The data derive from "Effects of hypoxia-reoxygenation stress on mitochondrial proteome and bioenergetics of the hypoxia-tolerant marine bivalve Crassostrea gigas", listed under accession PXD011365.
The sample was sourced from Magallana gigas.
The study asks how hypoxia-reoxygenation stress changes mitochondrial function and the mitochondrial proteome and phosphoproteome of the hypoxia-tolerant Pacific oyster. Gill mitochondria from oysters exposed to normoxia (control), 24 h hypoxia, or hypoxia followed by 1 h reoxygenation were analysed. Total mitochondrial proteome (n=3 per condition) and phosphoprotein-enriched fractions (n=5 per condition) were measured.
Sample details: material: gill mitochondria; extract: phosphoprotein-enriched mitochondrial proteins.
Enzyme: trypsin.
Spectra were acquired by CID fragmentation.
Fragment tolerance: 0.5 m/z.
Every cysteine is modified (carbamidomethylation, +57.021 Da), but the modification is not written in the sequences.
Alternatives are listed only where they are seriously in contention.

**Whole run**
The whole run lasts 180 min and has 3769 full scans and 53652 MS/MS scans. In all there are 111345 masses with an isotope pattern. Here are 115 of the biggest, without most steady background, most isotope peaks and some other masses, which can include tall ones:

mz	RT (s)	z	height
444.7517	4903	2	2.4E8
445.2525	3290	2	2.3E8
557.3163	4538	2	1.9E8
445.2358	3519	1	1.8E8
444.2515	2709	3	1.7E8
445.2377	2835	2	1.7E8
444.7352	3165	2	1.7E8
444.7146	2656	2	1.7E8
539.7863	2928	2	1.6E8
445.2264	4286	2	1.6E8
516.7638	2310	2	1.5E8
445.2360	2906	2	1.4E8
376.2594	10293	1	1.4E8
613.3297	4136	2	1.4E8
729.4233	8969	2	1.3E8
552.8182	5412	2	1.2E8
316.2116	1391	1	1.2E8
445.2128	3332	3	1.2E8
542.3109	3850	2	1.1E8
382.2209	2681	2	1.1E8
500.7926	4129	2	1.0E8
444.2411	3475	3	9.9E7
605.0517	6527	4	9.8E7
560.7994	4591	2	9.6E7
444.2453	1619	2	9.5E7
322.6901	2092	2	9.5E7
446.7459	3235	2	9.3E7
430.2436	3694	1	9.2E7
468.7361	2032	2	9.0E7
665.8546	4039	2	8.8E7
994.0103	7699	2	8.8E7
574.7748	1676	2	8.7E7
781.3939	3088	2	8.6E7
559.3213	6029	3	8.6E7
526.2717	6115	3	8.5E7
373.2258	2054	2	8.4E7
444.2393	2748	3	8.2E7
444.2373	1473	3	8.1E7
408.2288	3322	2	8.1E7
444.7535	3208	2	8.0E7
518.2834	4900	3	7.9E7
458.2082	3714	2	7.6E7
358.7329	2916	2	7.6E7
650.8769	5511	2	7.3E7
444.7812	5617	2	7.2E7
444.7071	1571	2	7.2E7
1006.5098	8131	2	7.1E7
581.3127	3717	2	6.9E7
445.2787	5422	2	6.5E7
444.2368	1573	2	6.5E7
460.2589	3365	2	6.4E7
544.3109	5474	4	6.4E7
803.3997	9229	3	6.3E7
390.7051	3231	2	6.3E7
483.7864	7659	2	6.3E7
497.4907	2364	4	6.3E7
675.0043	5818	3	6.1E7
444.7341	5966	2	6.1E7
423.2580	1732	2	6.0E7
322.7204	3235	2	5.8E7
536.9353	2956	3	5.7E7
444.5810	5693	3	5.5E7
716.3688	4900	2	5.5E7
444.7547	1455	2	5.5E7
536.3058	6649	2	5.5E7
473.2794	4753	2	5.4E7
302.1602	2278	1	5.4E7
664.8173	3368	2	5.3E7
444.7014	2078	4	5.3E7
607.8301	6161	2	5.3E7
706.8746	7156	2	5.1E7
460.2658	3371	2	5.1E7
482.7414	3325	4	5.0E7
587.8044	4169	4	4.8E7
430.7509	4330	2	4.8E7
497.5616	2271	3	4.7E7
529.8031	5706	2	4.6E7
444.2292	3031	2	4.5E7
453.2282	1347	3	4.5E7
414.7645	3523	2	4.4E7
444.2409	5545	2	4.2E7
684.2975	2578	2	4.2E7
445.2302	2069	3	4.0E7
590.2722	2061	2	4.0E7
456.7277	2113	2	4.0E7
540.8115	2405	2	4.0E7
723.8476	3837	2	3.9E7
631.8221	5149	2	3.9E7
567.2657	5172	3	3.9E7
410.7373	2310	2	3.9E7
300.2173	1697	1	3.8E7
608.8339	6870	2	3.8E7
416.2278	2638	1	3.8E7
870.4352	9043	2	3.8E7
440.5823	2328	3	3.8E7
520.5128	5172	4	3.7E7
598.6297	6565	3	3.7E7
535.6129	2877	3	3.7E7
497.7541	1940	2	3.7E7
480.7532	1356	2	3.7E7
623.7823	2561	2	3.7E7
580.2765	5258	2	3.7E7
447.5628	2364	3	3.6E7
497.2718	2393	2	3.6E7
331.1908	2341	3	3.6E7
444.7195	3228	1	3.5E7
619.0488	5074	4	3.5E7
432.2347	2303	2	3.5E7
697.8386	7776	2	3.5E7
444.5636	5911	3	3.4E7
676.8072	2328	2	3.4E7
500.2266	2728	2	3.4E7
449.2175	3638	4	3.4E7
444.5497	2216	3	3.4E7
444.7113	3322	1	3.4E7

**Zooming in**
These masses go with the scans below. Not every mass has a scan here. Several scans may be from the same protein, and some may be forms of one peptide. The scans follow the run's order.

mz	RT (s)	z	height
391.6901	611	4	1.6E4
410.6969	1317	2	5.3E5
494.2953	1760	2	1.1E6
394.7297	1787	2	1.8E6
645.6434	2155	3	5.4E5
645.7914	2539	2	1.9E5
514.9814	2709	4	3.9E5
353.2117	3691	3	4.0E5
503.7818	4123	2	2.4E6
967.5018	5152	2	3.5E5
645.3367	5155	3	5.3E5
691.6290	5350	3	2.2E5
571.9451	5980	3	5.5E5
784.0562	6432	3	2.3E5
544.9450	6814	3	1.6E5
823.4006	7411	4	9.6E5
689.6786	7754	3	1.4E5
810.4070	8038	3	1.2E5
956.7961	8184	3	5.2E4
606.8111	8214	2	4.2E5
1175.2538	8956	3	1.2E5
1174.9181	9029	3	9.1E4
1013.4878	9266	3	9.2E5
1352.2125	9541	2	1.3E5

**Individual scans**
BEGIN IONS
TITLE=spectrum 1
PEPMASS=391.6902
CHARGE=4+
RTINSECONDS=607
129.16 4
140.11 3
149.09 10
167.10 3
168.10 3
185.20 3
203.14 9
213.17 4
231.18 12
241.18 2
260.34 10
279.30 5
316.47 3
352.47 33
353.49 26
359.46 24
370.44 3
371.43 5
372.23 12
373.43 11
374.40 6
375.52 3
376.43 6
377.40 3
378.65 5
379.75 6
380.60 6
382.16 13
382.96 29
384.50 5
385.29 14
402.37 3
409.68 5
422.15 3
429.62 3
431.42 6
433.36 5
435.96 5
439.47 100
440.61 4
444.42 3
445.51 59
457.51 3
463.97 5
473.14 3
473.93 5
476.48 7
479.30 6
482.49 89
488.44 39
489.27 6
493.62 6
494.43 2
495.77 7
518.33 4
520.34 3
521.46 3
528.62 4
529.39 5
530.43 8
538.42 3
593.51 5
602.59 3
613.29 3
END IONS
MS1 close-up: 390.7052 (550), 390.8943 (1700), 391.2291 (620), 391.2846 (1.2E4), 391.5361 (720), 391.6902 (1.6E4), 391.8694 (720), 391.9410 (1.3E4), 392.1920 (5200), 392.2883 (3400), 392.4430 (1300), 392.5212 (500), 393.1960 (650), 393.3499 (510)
Leading candidate: unidentified

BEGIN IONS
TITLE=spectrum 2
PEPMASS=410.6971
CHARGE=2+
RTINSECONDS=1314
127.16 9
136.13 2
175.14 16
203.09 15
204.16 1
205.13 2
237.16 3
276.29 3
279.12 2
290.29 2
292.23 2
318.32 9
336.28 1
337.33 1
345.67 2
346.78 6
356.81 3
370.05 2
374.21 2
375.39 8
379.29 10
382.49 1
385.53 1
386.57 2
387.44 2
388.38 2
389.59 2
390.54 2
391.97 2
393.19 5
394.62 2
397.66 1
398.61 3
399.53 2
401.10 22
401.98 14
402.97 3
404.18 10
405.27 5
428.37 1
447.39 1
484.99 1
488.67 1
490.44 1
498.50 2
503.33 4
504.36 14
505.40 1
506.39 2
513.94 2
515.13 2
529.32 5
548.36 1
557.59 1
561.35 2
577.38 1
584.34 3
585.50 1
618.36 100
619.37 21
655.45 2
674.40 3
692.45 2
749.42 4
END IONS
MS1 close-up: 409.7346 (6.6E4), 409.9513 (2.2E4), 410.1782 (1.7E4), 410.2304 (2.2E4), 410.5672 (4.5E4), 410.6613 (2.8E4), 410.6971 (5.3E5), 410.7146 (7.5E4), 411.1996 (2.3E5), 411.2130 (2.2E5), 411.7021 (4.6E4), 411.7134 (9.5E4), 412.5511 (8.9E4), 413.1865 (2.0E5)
Leading candidate: AMDENLK
Confidence in the match: very high, 98%
Runners-up: none in contention
Protein: Plasminogen receptor (KT) (A0A8W8L3S3, Magallana gigas)
Interpreted peaks: y5 = 618.36, y5 isotope = 619.37, a2 = 175.14, b2 = 203.09, b3 = 318.32, y6++ = 375.39, y4 = 503.33, y6 = 749.42, b6 = 674.40, a3 = 290.29

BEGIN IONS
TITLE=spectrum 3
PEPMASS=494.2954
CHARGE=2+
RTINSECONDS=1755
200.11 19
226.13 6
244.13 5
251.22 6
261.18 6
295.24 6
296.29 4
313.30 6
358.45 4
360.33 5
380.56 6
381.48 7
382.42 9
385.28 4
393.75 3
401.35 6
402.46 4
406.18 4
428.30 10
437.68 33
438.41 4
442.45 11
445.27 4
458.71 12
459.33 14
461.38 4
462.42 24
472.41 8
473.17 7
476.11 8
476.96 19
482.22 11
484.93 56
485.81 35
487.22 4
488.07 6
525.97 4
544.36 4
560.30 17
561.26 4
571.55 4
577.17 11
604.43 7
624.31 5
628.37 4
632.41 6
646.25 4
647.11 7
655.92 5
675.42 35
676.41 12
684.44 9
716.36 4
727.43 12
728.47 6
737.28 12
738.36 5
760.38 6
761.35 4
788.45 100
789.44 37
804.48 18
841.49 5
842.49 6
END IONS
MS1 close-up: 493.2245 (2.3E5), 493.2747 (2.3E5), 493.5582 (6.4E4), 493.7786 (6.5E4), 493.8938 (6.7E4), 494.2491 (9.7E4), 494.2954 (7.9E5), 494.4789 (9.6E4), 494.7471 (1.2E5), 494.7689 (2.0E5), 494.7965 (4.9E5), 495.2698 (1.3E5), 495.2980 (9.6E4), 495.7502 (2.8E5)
Leading candidate: AKLDSIVNK
Confidence in the match: very high, 99%
Runners-up: none in contention
Protein: Plasminogen receptor (KT) (A0A8W8L3S3, Magallana gigas)
Interpreted peaks: y7 = 788.45, precursor-H2O++ = 484.93, y7 isotope = 789.44, y6 = 675.42, b2 = 200.11, y5 = 560.30, b7 = 727.43, y8++ = 458.71, y6 isotope = 676.41, b4 = 428.30, b3 = 313.30, y2 = 261.18, b3-H2O = 295.24, b7 isotope = 728.47, b8 = 841.49, y2-NH3 = 244.13, y3 = 360.33, y5 isotope = 561.26, b6 = 628.37

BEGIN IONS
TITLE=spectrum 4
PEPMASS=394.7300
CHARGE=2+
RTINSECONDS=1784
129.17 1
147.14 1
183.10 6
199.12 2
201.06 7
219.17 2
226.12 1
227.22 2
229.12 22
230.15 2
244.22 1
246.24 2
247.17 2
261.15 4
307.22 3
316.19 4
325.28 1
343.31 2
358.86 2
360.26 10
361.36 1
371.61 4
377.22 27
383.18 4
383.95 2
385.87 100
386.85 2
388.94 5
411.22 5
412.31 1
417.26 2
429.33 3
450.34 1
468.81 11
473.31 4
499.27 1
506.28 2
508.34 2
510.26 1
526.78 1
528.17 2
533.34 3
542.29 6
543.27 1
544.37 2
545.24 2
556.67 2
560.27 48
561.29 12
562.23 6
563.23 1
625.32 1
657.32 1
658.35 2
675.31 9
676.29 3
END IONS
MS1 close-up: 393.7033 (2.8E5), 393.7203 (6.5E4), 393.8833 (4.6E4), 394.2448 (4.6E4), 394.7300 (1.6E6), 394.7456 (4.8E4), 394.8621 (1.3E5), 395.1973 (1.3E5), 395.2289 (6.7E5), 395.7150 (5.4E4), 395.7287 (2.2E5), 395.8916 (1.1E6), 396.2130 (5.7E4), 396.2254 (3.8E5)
Against scan 3, this peptide measures about 199.13 Da lighter. Recurring here: scan 3's y2, y3, y5 and y6. Moved by the same mass: that scan's b4 to 229.12 (b2 here), b6 to 429.33 (b4 here).
Leading candidate: LDSIVNK
Confidence in the match: very high, 99%
Runners-up: none in contention
Protein: Plasminogen receptor (KT) (A0A8W8L3S3, Magallana gigas)
Interpreted peaks: precursor-H2O++ = 385.87, y5 = 560.27, b2 = 229.12, y5 isotope = 561.29, y3 = 360.26, y6 = 675.31, a2 = 201.06, y5-H2O = 542.29, b4-H2O = 411.22, y4 = 473.31, y2 = 261.15, b3 = 316.19, b4 = 429.33, y6 isotope = 676.29, b4-H2O isotope = 412.31, y3 isotope = 361.36

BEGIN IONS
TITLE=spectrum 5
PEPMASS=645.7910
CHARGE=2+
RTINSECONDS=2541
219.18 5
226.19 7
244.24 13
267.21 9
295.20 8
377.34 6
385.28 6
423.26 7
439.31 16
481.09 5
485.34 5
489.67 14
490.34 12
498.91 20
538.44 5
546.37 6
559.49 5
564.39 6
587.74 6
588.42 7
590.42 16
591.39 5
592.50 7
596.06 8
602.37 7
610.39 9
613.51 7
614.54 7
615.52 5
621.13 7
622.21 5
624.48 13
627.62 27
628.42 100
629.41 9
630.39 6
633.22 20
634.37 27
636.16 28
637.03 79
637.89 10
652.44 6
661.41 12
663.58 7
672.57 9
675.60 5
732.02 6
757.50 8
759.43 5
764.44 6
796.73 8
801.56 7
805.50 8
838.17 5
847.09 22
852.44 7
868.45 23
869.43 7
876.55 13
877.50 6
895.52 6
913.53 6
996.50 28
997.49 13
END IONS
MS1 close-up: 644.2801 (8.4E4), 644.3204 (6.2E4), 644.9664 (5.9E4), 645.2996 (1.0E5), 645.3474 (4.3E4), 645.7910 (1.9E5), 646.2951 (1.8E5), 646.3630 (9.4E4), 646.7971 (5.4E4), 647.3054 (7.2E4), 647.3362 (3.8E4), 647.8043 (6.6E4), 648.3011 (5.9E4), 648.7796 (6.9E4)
Leading candidate: YMQSENVYTR
Confidence in the match: very high, 98%
Runners-up: none in contention
Protein: Serine/threonine-protein phosphatase 4 regulatory subunit 1 (CGI_10023188, K1QLA1, Magallana gigas)
Interpreted peaks: precursor-H2O++ = 637.03, y8 = 996.50, y5-H2O = 634.37, y7 = 868.45, y8++ = 498.91, y3 = 439.31, a2 = 267.21, b2 = 295.20, b7 = 852.44, b3 = 423.26, y7 isotope = 869.43, y5 = 652.44, y9++ = 564.39, y6-NH3 = 764.44, y4 = 538.44

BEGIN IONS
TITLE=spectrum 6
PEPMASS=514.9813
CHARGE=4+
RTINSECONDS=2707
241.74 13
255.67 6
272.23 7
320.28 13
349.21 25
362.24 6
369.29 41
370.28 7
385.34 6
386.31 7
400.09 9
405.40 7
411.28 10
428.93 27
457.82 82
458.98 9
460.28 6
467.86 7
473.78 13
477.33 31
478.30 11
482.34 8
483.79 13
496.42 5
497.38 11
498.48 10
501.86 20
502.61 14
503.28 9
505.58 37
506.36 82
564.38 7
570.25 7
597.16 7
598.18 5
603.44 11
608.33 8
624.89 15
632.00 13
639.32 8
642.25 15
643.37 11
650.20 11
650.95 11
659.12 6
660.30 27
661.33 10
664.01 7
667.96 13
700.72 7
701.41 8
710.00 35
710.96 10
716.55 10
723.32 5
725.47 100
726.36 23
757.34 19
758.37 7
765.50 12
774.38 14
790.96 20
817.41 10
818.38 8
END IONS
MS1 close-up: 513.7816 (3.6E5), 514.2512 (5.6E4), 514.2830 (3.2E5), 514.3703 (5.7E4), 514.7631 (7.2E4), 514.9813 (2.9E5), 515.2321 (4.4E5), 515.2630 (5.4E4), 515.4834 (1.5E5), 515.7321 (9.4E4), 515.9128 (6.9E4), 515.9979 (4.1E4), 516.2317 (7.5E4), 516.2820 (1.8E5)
Leading candidate: CHIVEGIDHGSEDMQTTK
Confidence in the match: very high, 99%
Runners-up: none in contention
Protein: Paraoxonase (A0A8W8KVZ6, Magallana gigas)
Interpreted peaks: b13++ = 725.47, y13++ = 710.00, y4 = 477.33, y3 = 349.21, b14++ = 790.96, y11++ = 624.89, y14++ = 774.38, y13+++ = 473.78, b12++ = 667.96, b5++ = 320.28, y4 isotope = 478.30, b11++ = 603.44, b3 = 411.28, y5 = 608.33, b5 = 639.32, b7++ = 405.40, y6++ = 362.24, b4++ = 255.67, y4-NH3 = 460.28, y6 = 723.32

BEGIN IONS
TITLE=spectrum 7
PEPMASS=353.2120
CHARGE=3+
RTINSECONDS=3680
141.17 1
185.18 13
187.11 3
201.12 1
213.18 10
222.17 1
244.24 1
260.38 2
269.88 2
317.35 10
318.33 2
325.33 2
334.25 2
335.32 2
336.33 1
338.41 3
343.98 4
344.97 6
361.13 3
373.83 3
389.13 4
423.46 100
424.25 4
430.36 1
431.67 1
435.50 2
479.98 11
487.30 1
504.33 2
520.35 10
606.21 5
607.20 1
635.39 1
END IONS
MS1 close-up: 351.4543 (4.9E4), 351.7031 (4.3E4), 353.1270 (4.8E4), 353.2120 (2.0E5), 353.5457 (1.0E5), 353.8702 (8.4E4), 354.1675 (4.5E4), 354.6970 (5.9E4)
Leading candidate: VIVAHPFFK
Confidence in the match: very high, 98%
Runners-up: none in contention
Protein: non-specific serine/threonine protein kinase (A0A8W8I6P8, Magallana gigas)
Interpreted peaks: y7++ = 423.46, a2 = 185.18, y8++ = 479.98, b2 = 213.18, b5 = 520.35, y5++ = 338.41, y4++ = 269.88

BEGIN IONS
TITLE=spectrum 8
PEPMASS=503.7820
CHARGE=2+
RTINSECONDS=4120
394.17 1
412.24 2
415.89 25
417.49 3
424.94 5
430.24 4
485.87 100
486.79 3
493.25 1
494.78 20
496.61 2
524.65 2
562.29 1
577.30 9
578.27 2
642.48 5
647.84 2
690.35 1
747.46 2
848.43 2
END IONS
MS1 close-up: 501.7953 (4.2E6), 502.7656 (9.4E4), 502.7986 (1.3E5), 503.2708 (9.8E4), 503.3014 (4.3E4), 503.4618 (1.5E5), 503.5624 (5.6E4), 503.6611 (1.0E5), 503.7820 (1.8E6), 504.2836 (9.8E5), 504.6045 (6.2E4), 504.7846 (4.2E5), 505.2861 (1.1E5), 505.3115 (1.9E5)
Leading candidate: ASTGLPSFVK
Confidence in the match: high, 90%
Runners-up: none in contention
Protein: hydroxymethylglutaryl-CoA lyase (A0A8W8N611, Magallana gigas)
Interpreted peaks: y8-H2O++ = 415.89, precursor-H2O++ = 494.78, y5 = 577.30, y8++ = 424.94, b5 = 430.24, y7 = 747.46, y8 = 848.43, y5 isotope = 578.27, b5-H2O = 412.24

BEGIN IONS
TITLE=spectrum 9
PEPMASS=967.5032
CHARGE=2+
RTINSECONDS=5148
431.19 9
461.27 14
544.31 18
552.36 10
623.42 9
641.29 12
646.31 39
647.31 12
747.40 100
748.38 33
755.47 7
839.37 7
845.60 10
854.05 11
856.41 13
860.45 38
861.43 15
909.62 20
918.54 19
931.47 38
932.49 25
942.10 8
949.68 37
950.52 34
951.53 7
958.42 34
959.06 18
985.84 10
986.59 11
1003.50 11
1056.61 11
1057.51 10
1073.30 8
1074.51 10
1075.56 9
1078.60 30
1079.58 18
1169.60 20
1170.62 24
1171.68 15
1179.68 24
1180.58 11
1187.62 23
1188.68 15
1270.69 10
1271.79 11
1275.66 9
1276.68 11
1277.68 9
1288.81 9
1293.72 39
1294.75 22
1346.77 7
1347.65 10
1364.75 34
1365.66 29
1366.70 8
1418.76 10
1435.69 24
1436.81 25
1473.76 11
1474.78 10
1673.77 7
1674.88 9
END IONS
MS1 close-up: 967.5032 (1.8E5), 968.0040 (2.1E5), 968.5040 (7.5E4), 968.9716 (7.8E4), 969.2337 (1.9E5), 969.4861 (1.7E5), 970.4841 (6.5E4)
Leading candidate: VQASLAANTFAITGQAENK
Confidence in the match: very high, 99%
Runners-up: none in contention
Protein: Transcription factor BTF3 (CGI_10019268, K1R3T3, Magallana gigas)
Interpreted peaks: y7 = 747.40, y12 = 1293.72, y6 = 646.31, y9 = 931.47, y8 = 860.45, y13 = 1364.75, precursor-H2O++ = 958.42, y7 isotope = 748.38, y10 = 1078.60, y13 isotope = 1365.66, y9 isotope = 932.49, y14 isotope = 1436.81, y11 = 1179.68, b12-NH3 = 1170.62, y14 = 1435.69, b12 = 1187.62, y12 isotope = 1294.75, b12-H2O = 1169.60, y10 isotope = 1079.58, b12 isotope = 1188.68, y8 isotope = 861.43, b12-NH3 isotope = 1171.68, y4 = 461.27, b9 = 856.41, y6 isotope = 647.31, b7 = 641.29, b11-H2O = 1056.61, y12-NH3 = 1276.68, y11 isotope = 1180.58, b10 = 1003.50, y17++ = 854.05, b10-NH3 = 986.59, b15 = 1473.76, y13-NH3 = 1347.65, b15 isotope = 1474.78, b11 = 1074.51, b13-H2O = 1270.69, b6-H2O = 552.36, b13 = 1288.81, b7-H2O = 623.42, y12-H2O = 1275.66, y12-NH3 isotope = 1277.68, b17 isotope = 1674.88, y13-H2O = 1346.77, b17 = 1673.77, b9-NH3 = 839.37, b8 = 755.47

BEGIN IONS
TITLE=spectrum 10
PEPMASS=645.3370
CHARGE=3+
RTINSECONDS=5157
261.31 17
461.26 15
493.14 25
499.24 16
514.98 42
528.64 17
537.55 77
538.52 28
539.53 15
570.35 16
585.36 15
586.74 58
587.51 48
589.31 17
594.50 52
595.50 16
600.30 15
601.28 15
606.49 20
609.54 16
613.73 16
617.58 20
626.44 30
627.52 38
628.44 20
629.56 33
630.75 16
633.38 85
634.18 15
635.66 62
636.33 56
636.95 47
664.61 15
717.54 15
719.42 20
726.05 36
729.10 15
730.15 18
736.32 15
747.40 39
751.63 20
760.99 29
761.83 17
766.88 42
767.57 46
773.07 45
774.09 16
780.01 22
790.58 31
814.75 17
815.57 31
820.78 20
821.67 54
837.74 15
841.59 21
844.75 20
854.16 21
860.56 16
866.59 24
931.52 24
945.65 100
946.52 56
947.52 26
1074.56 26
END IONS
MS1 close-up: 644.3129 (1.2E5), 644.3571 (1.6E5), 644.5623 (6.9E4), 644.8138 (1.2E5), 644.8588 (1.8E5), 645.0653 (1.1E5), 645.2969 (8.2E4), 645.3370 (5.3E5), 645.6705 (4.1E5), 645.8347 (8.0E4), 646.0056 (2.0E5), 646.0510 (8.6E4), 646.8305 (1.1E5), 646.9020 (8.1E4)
The same neutral mass as scan 9, in a different charge state and at about the same time. Shared peaks include scan 9's b11, y4, y7, y8, y9 and y17++.
Leading candidate: VQASLAANTFAITGQAENK
Confidence in the match: high, 90%
Runners-up: none in contention
Protein: Transcription factor BTF3 (CGI_10019268, K1R3T3, Magallana gigas)
Interpreted peaks: b11++ = 537.55, b12++ = 594.50, b16++ = 773.07, y7 = 747.40, b11 = 1074.56, y9 = 931.52, y17++ = 854.16, y5 = 589.31, y2 = 261.31, b6 = 570.35, y8 = 860.56, b5 = 499.24, y4 = 461.26, b17++ = 837.74, b12-H2O++ = 585.36

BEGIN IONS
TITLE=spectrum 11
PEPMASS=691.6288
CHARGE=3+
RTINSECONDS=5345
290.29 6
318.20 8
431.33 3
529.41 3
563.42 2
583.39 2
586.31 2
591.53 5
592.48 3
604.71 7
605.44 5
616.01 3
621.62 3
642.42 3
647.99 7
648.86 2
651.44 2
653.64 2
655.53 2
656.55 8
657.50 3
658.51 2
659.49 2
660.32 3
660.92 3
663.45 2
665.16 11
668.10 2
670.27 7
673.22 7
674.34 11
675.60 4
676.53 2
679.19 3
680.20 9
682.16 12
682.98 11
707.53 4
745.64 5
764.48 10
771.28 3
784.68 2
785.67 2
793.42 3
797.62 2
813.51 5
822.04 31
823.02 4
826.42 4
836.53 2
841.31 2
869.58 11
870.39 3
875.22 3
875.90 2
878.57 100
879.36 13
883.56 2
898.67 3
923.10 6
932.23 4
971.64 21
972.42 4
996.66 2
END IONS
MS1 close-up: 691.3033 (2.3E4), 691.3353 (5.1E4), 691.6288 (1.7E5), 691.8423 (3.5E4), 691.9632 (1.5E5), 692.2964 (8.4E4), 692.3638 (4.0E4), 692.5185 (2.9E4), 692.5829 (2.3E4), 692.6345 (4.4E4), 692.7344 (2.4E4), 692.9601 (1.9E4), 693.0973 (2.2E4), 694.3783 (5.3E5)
Leading candidate: MWLDNTENDLNQGDDHR
Confidence in the match: very high, 99%
Runners-up: none in contention
Protein: Integrin-linked protein kinase (CGI_10015503, K1QR98, Magallana gigas)
Interpreted peaks: y15++ = 878.57, y14++ = 822.04, y16++ = 971.64, y15-H2O++ = 869.58, y13++ = 764.48, b2 = 318.20, b5 = 660.32, b3 = 431.33, y7 = 841.31

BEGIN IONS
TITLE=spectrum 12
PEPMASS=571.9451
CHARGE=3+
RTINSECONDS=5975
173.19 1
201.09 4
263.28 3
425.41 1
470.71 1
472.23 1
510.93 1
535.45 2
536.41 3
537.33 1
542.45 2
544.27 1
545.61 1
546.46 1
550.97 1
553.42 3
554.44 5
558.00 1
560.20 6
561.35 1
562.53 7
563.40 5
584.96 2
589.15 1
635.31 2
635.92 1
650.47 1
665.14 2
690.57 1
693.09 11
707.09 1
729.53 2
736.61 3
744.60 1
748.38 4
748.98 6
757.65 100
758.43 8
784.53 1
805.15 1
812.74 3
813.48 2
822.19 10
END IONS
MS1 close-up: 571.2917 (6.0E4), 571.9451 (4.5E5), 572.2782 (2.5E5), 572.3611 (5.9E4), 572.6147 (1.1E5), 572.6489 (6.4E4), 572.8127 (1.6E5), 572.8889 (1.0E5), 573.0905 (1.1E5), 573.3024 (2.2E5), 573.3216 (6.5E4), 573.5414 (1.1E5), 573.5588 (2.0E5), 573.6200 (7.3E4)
Leading candidate: AEEDTVEKFEFLEK
Confidence in the match: very high, 99%
Runners-up: none in contention
Protein: Paraoxonase (A0A8W8KVZ6, Magallana gigas)
Interpreted peaks: y12++ = 757.65, y11++ = 693.09, y13++ = 822.19, b2 = 201.09, y12-H2O++ = 748.38, y4 = 536.41, y8++ = 535.45, y10++ = 635.31, y9++ = 584.96, y4 isotope = 537.33

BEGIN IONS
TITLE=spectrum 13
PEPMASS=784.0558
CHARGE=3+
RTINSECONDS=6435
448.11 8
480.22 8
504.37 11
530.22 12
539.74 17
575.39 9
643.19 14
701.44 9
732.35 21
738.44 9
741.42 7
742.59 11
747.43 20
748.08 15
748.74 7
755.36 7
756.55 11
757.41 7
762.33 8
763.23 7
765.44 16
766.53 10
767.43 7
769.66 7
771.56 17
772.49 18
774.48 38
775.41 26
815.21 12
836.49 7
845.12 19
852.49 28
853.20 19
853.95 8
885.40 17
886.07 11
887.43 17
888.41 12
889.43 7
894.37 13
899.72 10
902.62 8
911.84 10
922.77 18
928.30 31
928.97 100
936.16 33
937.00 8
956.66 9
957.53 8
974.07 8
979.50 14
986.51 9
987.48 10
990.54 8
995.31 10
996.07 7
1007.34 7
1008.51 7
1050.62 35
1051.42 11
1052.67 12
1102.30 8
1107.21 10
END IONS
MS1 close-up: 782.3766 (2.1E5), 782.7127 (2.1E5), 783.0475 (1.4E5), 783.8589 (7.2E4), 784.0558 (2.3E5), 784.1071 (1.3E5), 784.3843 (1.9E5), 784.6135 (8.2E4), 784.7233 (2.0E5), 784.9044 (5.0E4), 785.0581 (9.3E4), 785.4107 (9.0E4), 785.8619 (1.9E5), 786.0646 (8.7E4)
Leading candidate: HLNDPSTEIAASQVLMLHMDK
Confidence in the match: very high, 99%
Runners-up: none in contention
Protein: Paraoxonase (A0A8W8KVZ6, Magallana gigas)
Interpreted peaks: y6 = 774.48, y19++ = 1050.62, y17++ = 936.16, b14++ = 732.35, b7-H2O = 747.43, b10++ = 539.74, y7 or y16++ = 887.43, b7 = 765.44, b18++ or a9 = 979.50, y5 = 643.19, b8 = 894.37, y4 = 530.22, b9++ = 504.37, b7 isotope = 766.53, y20++ = 1107.21, b11++ = 575.39, y8 = 986.51, b4 = 480.22, b9 = 1007.34

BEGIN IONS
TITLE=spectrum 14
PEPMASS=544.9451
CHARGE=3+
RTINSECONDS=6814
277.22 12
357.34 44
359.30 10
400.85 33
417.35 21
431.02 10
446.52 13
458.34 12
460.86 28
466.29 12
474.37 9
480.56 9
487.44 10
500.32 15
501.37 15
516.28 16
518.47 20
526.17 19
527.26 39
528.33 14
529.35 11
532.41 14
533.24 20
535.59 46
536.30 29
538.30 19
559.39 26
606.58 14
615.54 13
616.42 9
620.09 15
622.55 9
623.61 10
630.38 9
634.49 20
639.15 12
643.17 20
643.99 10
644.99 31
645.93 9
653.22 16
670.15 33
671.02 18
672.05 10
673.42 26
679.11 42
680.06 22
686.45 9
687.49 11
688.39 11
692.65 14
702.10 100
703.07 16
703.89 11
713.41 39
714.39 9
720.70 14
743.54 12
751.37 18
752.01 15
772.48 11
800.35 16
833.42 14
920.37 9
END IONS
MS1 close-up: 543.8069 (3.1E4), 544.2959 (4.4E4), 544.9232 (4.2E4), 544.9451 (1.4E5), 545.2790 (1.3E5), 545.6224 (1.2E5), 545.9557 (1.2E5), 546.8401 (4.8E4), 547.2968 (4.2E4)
Leading candidate: LYAPAWMSPEALQR
Confidence in the match: very high, 99%
Runners-up: none in contention
Protein: Integrin-linked protein kinase (CGI_10015503, K1QR98, Magallana gigas)
Interpreted peaks: y6++ = 357.34, y12++ = 679.11, y6 = 713.41, y7++ = 400.85, b8++ = 460.86, y9++ = 559.39, y7 = 800.35, b5 = 516.28, b7 = 833.42, y8++ = 466.29, b2 = 277.22, y4 = 487.44, y6 isotope = 714.39, b8 = 920.37

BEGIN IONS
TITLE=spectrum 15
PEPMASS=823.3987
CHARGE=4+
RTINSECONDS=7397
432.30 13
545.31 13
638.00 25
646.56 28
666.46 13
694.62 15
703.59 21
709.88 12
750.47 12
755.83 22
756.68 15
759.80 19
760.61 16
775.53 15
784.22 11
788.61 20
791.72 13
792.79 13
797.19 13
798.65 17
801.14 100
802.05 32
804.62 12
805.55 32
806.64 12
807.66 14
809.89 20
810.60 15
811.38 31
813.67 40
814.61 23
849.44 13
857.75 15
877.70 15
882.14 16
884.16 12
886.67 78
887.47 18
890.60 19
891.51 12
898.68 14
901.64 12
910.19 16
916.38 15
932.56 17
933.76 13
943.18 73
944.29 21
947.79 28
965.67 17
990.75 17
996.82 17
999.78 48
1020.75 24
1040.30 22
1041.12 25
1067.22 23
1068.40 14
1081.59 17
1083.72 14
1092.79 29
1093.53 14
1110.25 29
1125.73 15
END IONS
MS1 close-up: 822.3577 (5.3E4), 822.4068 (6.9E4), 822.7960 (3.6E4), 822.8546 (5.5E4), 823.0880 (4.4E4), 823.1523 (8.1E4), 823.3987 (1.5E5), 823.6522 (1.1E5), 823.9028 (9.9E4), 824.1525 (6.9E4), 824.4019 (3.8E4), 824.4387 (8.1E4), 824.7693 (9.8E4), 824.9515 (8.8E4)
Leading candidate: EADRVLDNESYLLNM(+15.99)PHGLPSFETIEAGR at M+1
Confidence in the match: low, 50%
Runners-up: EADRVLDNESYLLN(+0.98)M(+15.99)PHGLPSFETIEAGR (very low, 20%); EADRVLDN(+0.98)ESYLLNM(+15.99)PHGLPSFETIEAGR (very low, 5%)
Protein: Plasminogen receptor (KT) (A0A8W8L3S3, Magallana gigas), if the peptide is right
Interpreted peaks under the best match: y16++ = 886.67, y17++ = 943.18, y18++ = 999.78, b19++ = 1092.79, y14++ = 755.83, b12++ = 703.59, b15++ = 890.60, y7 = 775.53, y5 = 545.31, y4 = 432.30

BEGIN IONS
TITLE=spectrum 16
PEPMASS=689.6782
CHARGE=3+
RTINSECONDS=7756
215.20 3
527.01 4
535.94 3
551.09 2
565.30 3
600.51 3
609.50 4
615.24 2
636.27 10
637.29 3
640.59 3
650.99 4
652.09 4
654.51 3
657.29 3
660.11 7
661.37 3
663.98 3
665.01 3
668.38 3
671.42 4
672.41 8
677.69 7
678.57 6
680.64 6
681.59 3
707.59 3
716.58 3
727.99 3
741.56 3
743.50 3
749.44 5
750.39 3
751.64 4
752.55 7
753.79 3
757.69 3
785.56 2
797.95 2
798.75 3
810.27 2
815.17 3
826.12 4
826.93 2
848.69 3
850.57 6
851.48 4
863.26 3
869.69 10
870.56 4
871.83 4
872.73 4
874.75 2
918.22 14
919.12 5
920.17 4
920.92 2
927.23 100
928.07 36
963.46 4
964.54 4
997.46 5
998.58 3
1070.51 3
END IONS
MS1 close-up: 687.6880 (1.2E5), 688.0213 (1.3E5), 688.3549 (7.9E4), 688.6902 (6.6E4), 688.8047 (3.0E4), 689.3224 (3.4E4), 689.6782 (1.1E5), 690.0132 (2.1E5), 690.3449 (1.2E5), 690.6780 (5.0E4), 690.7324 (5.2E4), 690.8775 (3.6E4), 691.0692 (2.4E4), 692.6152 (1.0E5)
Leading candidate: TLDSFQHLQFTLADMATK
Confidence in the match: very high, 99%
Runners-up: none in contention
Protein: Isobutyryl-CoA dehydrogenase, mitochondrial (CGI_10023025, K1QN07, Magallana gigas)
Interpreted peaks: y16++ = 927.23, y16-H2O++ = 918.22, y15++ = 869.69, y6 = 636.27, y8 = 850.57, y7 = 749.44, y9 = 997.46, y14++ = 826.12, y6 isotope = 637.29, y9 isotope = 998.58, b2 = 215.20, y5 = 565.30, y7 isotope = 750.39, b9 = 1070.51

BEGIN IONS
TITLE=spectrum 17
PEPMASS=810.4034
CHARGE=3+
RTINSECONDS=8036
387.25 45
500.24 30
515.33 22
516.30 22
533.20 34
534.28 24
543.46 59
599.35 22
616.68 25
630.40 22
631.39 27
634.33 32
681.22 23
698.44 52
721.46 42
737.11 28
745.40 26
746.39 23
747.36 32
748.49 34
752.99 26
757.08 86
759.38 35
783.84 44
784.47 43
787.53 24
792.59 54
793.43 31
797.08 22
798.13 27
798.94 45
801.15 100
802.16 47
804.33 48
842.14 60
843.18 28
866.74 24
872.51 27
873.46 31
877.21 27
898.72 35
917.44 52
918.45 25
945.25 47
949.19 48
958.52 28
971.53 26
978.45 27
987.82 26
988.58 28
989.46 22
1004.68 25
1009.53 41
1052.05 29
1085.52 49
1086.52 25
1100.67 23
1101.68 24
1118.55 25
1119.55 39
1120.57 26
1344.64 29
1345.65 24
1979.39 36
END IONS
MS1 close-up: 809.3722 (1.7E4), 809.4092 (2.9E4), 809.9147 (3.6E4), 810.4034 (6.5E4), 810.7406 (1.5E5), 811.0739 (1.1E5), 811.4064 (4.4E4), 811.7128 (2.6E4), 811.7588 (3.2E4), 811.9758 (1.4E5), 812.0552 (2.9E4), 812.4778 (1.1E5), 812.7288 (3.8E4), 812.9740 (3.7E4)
Leading candidate: IGEIWVDGSCINPALGLTEEQK
Confidence in the match: high, 90%
Runners-up: none in contention
Protein: Isobutyryl-CoA dehydrogenase, mitochondrial (CGI_10023025, K1QN07, Magallana gigas)
Interpreted peaks: b14++ = 757.08, b16++ = 842.14, y10++ = 543.46, b6 = 698.44, y8 = 917.44, y10 = 1085.52, b18++ = 949.19, y7 = 804.33, b13++ = 721.46, b17++ = 898.72, y4 = 533.20, y5 = 634.33, y6 = 747.36, b12 = 1344.64, y9 = 988.58, y13++ = 737.11, y9-NH3 = 971.53, y8 isotope = 918.45, y10 isotope = 1086.52, b19-H2O++ = 1004.68, y16++ = 866.74, b12 isotope = 1345.65, b5 = 599.35, y9 isotope = 989.46

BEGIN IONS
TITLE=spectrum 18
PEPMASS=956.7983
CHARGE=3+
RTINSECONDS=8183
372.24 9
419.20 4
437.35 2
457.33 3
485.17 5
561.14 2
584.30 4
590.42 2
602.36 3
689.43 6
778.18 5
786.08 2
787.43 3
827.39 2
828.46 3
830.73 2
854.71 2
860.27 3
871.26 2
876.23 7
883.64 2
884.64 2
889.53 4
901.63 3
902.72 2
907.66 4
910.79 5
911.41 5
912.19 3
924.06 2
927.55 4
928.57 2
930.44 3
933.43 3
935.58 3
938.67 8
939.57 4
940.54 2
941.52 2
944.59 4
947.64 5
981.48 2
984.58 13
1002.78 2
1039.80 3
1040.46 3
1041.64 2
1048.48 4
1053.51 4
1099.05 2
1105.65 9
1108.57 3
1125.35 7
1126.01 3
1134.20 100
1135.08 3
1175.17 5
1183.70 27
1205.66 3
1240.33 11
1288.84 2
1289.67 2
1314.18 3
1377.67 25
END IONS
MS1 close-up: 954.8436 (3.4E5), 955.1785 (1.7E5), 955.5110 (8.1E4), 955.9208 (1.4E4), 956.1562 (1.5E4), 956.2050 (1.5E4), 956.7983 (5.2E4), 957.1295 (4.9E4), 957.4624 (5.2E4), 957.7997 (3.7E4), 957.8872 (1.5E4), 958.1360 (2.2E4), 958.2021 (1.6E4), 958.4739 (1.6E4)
Leading candidate: ELM(+15.99)IVGNQFSYEDFAPHGISVLEEK
Confidence in the match: high, 90%
Runners-up: none in contention
Protein: Paraoxonase (A0A8W8KVZ6, Magallana gigas)
Interpreted peaks: y20++ = 1134.20, y21++ = 1183.70, y17++ = 984.58, y22++ = 1240.33, y19++ = 1105.65, b3-H2O = 372.24, b5-H2O = 584.30, y10 = 1108.57, b5 = 602.36, y14++ = 786.08

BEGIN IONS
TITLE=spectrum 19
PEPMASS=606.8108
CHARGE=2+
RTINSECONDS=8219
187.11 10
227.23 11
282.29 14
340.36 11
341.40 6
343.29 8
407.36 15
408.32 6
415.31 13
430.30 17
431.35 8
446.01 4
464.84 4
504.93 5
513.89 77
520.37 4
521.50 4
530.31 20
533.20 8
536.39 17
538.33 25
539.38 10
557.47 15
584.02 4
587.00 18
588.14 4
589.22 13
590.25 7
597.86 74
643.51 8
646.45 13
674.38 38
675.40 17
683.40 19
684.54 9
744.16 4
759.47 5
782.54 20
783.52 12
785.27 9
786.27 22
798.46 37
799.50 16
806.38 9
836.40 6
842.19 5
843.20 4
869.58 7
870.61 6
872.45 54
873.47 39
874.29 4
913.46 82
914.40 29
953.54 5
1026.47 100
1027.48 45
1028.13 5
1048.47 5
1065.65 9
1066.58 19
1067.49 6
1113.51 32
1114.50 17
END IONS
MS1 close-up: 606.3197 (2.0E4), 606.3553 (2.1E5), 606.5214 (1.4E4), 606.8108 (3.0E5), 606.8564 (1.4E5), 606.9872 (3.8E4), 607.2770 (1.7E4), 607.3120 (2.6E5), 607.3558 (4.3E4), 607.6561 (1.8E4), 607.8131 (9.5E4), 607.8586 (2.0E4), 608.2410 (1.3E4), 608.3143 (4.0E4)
Leading candidate: VSLDDFEFLK
Confidence in the match: very high, 99%
Runners-up: none in contention
Protein: non-specific serine/threonine protein kinase (A0A8W8I6P8, Magallana gigas)
Interpreted peaks: y8 = 1026.47, y7 = 913.46, y8++ = 513.89, precursor-H2O++ = 597.86, y8 isotope = 1027.48, y6 = 798.46, y9 = 1113.51, y7 isotope = 914.40, b5 = 530.31, y5 = 683.40, b9 = 1066.58, y4 = 536.39, y9 isotope = 1114.50, y6 isotope = 799.50, y9++ = 557.47, y3 = 407.36, b3-H2O = 282.29, b4 = 415.31, b2 = 187.11, b7 = 806.38, y5 isotope = 684.54, b9 isotope = 1067.49, b8 = 953.54, b9-H2O = 1048.47, y8-H2O++ = 504.93

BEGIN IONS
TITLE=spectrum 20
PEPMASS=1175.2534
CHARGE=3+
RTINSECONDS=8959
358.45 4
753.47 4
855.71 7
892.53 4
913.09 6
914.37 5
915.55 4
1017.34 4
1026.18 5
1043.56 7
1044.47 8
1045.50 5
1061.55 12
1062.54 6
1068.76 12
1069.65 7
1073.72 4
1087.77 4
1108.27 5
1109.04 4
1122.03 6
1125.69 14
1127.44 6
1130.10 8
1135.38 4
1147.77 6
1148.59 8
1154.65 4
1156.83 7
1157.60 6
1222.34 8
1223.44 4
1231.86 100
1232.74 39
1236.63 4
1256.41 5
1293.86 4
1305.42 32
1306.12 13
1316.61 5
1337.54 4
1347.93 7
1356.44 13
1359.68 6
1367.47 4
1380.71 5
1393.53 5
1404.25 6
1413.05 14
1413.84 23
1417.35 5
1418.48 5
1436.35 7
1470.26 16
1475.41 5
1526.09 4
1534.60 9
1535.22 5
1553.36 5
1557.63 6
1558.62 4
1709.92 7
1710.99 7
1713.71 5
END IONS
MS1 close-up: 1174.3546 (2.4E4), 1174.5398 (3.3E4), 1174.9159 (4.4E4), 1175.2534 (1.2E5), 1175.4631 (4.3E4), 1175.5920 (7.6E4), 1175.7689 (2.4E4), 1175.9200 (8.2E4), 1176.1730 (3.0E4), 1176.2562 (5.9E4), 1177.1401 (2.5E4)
Leading candidate: INEVELDTFPDN(+0.98)PTIDPVTGDVLLGCHPIGFK
Confidence in the match: moderate, 65%
Runners-up: INEVELDTFPDNPTIDPVTGDVLLGCHPIGFK at M+1 (very low, 5%)
Protein: Paraoxonase (A0A8W8KVZ6, Magallana gigas), if the peptide is right
Interpreted peaks under the best match: y23++ = 1231.86, b24++ = 1305.42, y26++ or b26++ = 1413.84, y27++ = 1470.26, y24++ = 1306.12, y25++ = 1356.44, y20++ = 1068.76, b9 = 1061.55, y28++ = 1534.60, b9-NH3 = 1044.47, b9-H2O = 1043.56, y16 isotope = 1710.99, y16 = 1709.92, y16++ = 855.71, y17++ = 913.09, b9 isotope = 1062.54, b8 = 914.37, b9-NH3 isotope = 1045.50

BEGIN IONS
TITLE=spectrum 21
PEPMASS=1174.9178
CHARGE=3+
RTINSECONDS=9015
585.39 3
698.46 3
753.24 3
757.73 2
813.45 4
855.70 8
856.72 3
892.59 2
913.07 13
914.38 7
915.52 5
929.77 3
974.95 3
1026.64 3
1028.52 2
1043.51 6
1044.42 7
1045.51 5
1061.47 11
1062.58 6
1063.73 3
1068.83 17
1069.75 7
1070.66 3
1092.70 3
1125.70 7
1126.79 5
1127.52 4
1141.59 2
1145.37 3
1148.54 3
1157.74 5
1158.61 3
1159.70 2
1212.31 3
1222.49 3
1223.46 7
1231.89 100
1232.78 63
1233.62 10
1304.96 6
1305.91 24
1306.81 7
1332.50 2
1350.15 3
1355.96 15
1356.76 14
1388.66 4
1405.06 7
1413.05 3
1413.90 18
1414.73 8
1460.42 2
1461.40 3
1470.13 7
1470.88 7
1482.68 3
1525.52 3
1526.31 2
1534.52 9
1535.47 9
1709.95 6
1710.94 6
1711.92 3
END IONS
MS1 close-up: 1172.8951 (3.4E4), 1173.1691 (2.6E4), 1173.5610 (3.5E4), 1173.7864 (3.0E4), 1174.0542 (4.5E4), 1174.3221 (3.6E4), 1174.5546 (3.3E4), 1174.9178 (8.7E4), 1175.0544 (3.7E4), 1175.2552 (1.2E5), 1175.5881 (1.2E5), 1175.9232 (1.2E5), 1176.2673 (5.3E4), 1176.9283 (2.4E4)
Leading candidate: INEVELDTFPDNPTIDPVTGDVLLGCHPIGFK
Confidence in the match: very high, 99%
Runners-up: none in contention
Protein: Paraoxonase (A0A8W8KVZ6, Magallana gigas)
Interpreted peaks: y23++ = 1231.89, y20++ = 1068.83, y25++ = 1355.96, y17++ = 913.07, b9 = 1061.47, y28++ = 1534.52, y16++ = 855.70, y21++ = 1125.70, b9-NH3 = 1044.42, b8 = 914.38, y16 isotope = 1710.94, b9-H2O = 1043.51, y16 = 1709.95, b9 isotope = 1062.58, b9-NH3 isotope = 1045.51, b7 = 813.45, b5 = 585.39, y9 = 1028.52

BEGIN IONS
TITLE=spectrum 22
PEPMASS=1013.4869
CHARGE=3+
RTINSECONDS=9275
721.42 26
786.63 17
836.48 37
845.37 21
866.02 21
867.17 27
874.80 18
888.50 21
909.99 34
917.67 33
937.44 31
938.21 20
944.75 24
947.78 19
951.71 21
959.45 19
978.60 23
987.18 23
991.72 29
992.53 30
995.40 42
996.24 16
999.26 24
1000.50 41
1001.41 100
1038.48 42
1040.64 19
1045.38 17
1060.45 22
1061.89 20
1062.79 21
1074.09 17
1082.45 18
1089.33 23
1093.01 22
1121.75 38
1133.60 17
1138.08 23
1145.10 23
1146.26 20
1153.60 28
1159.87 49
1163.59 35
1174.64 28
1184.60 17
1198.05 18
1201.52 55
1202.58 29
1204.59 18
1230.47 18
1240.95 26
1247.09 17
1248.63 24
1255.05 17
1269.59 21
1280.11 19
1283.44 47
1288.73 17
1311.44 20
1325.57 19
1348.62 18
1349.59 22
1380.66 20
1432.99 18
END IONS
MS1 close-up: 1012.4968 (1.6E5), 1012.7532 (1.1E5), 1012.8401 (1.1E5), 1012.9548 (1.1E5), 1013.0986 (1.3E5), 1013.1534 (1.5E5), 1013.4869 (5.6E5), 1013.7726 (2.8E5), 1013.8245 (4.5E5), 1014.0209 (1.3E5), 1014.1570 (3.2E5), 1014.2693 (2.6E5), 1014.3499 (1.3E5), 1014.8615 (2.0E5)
Leading candidate: GTLVHLLNDVAATGPETFYTTDYGYYR at M+1
Confidence in the match: moderate, 75%
Runners-up: none in contention
Protein: Paraoxonase (A0A8W8KVZ6, Magallana gigas), if the peptide is right
Interpreted peaks: y9 = 1201.52, y8 = 1038.48, b19++ = 1000.50, y6 = 836.48, b18-H2O++ = 909.99, y15++ = 917.67, y7 = 937.44, y9 isotope = 1202.58, y14++ = 867.17, y5 or b15-H2O++ = 721.42, b17++ = 845.37, y10 = 1348.62, b11 = 1133.60

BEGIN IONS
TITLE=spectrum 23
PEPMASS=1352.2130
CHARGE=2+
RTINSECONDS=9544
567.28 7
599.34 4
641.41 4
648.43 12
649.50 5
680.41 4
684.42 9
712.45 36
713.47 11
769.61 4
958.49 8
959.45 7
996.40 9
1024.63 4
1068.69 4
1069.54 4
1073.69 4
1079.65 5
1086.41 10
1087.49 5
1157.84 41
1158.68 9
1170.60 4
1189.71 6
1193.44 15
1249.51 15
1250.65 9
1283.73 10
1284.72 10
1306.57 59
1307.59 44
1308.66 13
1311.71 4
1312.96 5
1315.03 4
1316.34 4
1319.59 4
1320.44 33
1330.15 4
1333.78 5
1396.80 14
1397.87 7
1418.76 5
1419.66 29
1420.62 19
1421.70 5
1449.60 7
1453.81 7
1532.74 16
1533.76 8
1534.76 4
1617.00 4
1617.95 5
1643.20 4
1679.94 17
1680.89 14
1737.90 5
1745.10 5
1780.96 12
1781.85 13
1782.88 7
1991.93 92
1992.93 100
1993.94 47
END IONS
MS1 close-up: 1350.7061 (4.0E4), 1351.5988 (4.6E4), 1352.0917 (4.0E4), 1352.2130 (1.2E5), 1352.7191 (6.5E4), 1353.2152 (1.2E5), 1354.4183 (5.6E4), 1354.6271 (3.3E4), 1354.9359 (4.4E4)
Leading candidate: AM(+15.99)VAPLLPLTFILGYQYDLAYGEK at M+1
Confidence in the match: high, 95%
Runners-up: none in contention
Protein: Plasminogen receptor (KT) (A0A8W8L3S3, Magallana gigas)
Interpreted peaks: y11 = 1306.57, y11 isotope = 1307.59, y20++ = 1157.84, b7 = 712.45, y12 = 1419.66, y12 isotope = 1420.62, y14 = 1679.94, y13 = 1532.74, y10 = 1249.51, y21++ = 1193.44, b13 = 1396.80, y14 isotope = 1680.89, y15 isotope = 1781.85, y15 = 1780.96, b7 isotope = 713.47, y9 = 1086.41, b12 = 1283.73, b12 isotope = 1284.72, y17++ = 996.40, y10 isotope = 1250.65, a7 = 684.42, y8 = 958.49, y13 isotope = 1533.76, b13 isotope = 1397.87, y8 isotope = 959.45, y5 = 567.28, b14 = 1453.81, y9 isotope = 1087.49, b16 = 1745.10, b15 isotope = 1617.95, b11 = 1170.60, y9-NH3 = 1069.54, b6 = 599.34, b15 = 1617.00, y23++ = 1316.34, y6 = 680.41

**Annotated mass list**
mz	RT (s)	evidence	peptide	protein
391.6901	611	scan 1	unknown	-
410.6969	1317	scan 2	AMDENLK	Plasminogen receptor (KT) (A0A8W8L3S3)
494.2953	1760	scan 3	AKLDSIVNK	Plasminogen receptor (KT) (A0A8W8L3S3)
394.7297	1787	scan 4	LDSIVNK	Plasminogen receptor (KT) (A0A8W8L3S3)
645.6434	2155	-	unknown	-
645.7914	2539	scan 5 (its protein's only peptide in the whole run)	YMQSENVYTR	Serine/threonine-protein phosphatase 4 regulatory subunit 1 (K1QLA1) (rests on one peptide)
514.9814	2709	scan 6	CHIVEGIDHGSEDMQTTK	Paraoxonase (A0A8W8KVZ6)
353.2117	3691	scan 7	VIVAHPFFK	non-specific serine/threonine protein kinase (A0A8W8I6P8)
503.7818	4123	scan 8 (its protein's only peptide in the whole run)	ASTGLPSFVK	hydroxymethylglutaryl-CoA lyase (A0A8W8N611) (rests on one peptide)
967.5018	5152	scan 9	VQASLAANTFAITGQAENK	Transcription factor BTF3 (K1R3T3)
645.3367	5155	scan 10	VQASLAANTFAITGQAENK	Transcription factor BTF3 (K1R3T3)
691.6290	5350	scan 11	MWLDNTENDLNQGDDHR	Integrin-linked protein kinase (K1QR98)
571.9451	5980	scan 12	AEEDTVEKFEFLEK	Paraoxonase (A0A8W8KVZ6)
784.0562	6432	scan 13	HLNDPSTEIAASQVLMLHMDK	Paraoxonase (A0A8W8KVZ6)
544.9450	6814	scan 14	LYAPAWMSPEALQR	Integrin-linked protein kinase (K1QR98)
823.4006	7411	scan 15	EADRVLDNESYLLNM(+15.99)PHGLPSFETIEAGR at M+1 (uncertain)	Plasminogen receptor (KT) (A0A8W8L3S3), if the peptide is right
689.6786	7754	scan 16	TLDSFQHLQFTLADMATK	Isobutyryl-CoA dehydrogenase, mitochondrial (K1QN07)
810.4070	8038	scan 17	IGEIWVDGSCINPALGLTEEQK	Isobutyryl-CoA dehydrogenase, mitochondrial (K1QN07)
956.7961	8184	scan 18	ELM(+15.99)IVGNQFSYEDFAPHGISVLEEK	Paraoxonase (A0A8W8KVZ6)
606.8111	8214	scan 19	VSLDDFEFLK	non-specific serine/threonine protein kinase (A0A8W8I6P8)
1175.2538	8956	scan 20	INEVELDTFPDN(+0.98)PTIDPVTGDVLLGCHPIGFK (uncertain)	Paraoxonase (A0A8W8KVZ6), if the peptide is right
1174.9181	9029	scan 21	INEVELDTFPDNPTIDPVTGDVLLGCHPIGFK	Paraoxonase (A0A8W8KVZ6)
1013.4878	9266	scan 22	GTLVHLLNDVAATGPETFYTTDYGYYR at M+1 (uncertain)	Paraoxonase (A0A8W8KVZ6), if the peptide is right
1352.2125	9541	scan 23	AM(+15.99)VAPLLPLTFILGYQYDLAYGEK at M+1	Plasminogen receptor (KT) (A0A8W8L3S3)

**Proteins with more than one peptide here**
- Scans 2, 3, 4 and 23: 4 peptides of Plasminogen receptor (KT) (A0A8W8L3S3, Magallana gigas). These scans cover residues 59-65, 132-155 and 193-201 of its 207 residues. Scan 15 may belong here too.
- Scans 6, 12, 13, 18 and 21: 5 peptides of Paraoxonase (A0A8W8KVZ6, Magallana gigas). These scans cover residues 39-56, 102-126, 138-151, 261-292 and 296-316 of its 364 residues. Scans 20 and 22 may belong here too.
- Scans 7 and 19: 2 peptides of non-specific serine/threonine protein kinase (A0A8W8I6P8, Magallana gigas). These scans cover residues 129-138 and 384-392 of its 563 residues.
- Scans 11 and 14: 2 peptides of Integrin-linked protein kinase (CGI_10015503, K1QR98, Magallana gigas). These scans cover residues 18-34 and 372-385 of its 474 residues.
- Scans 16 and 17: 2 peptides of Isobutyryl-CoA dehydrogenase, mitochondrial (CGI_10023025, K1QN07, Magallana gigas). These scans cover residues 29-50 and 312-329 of its 425 residues.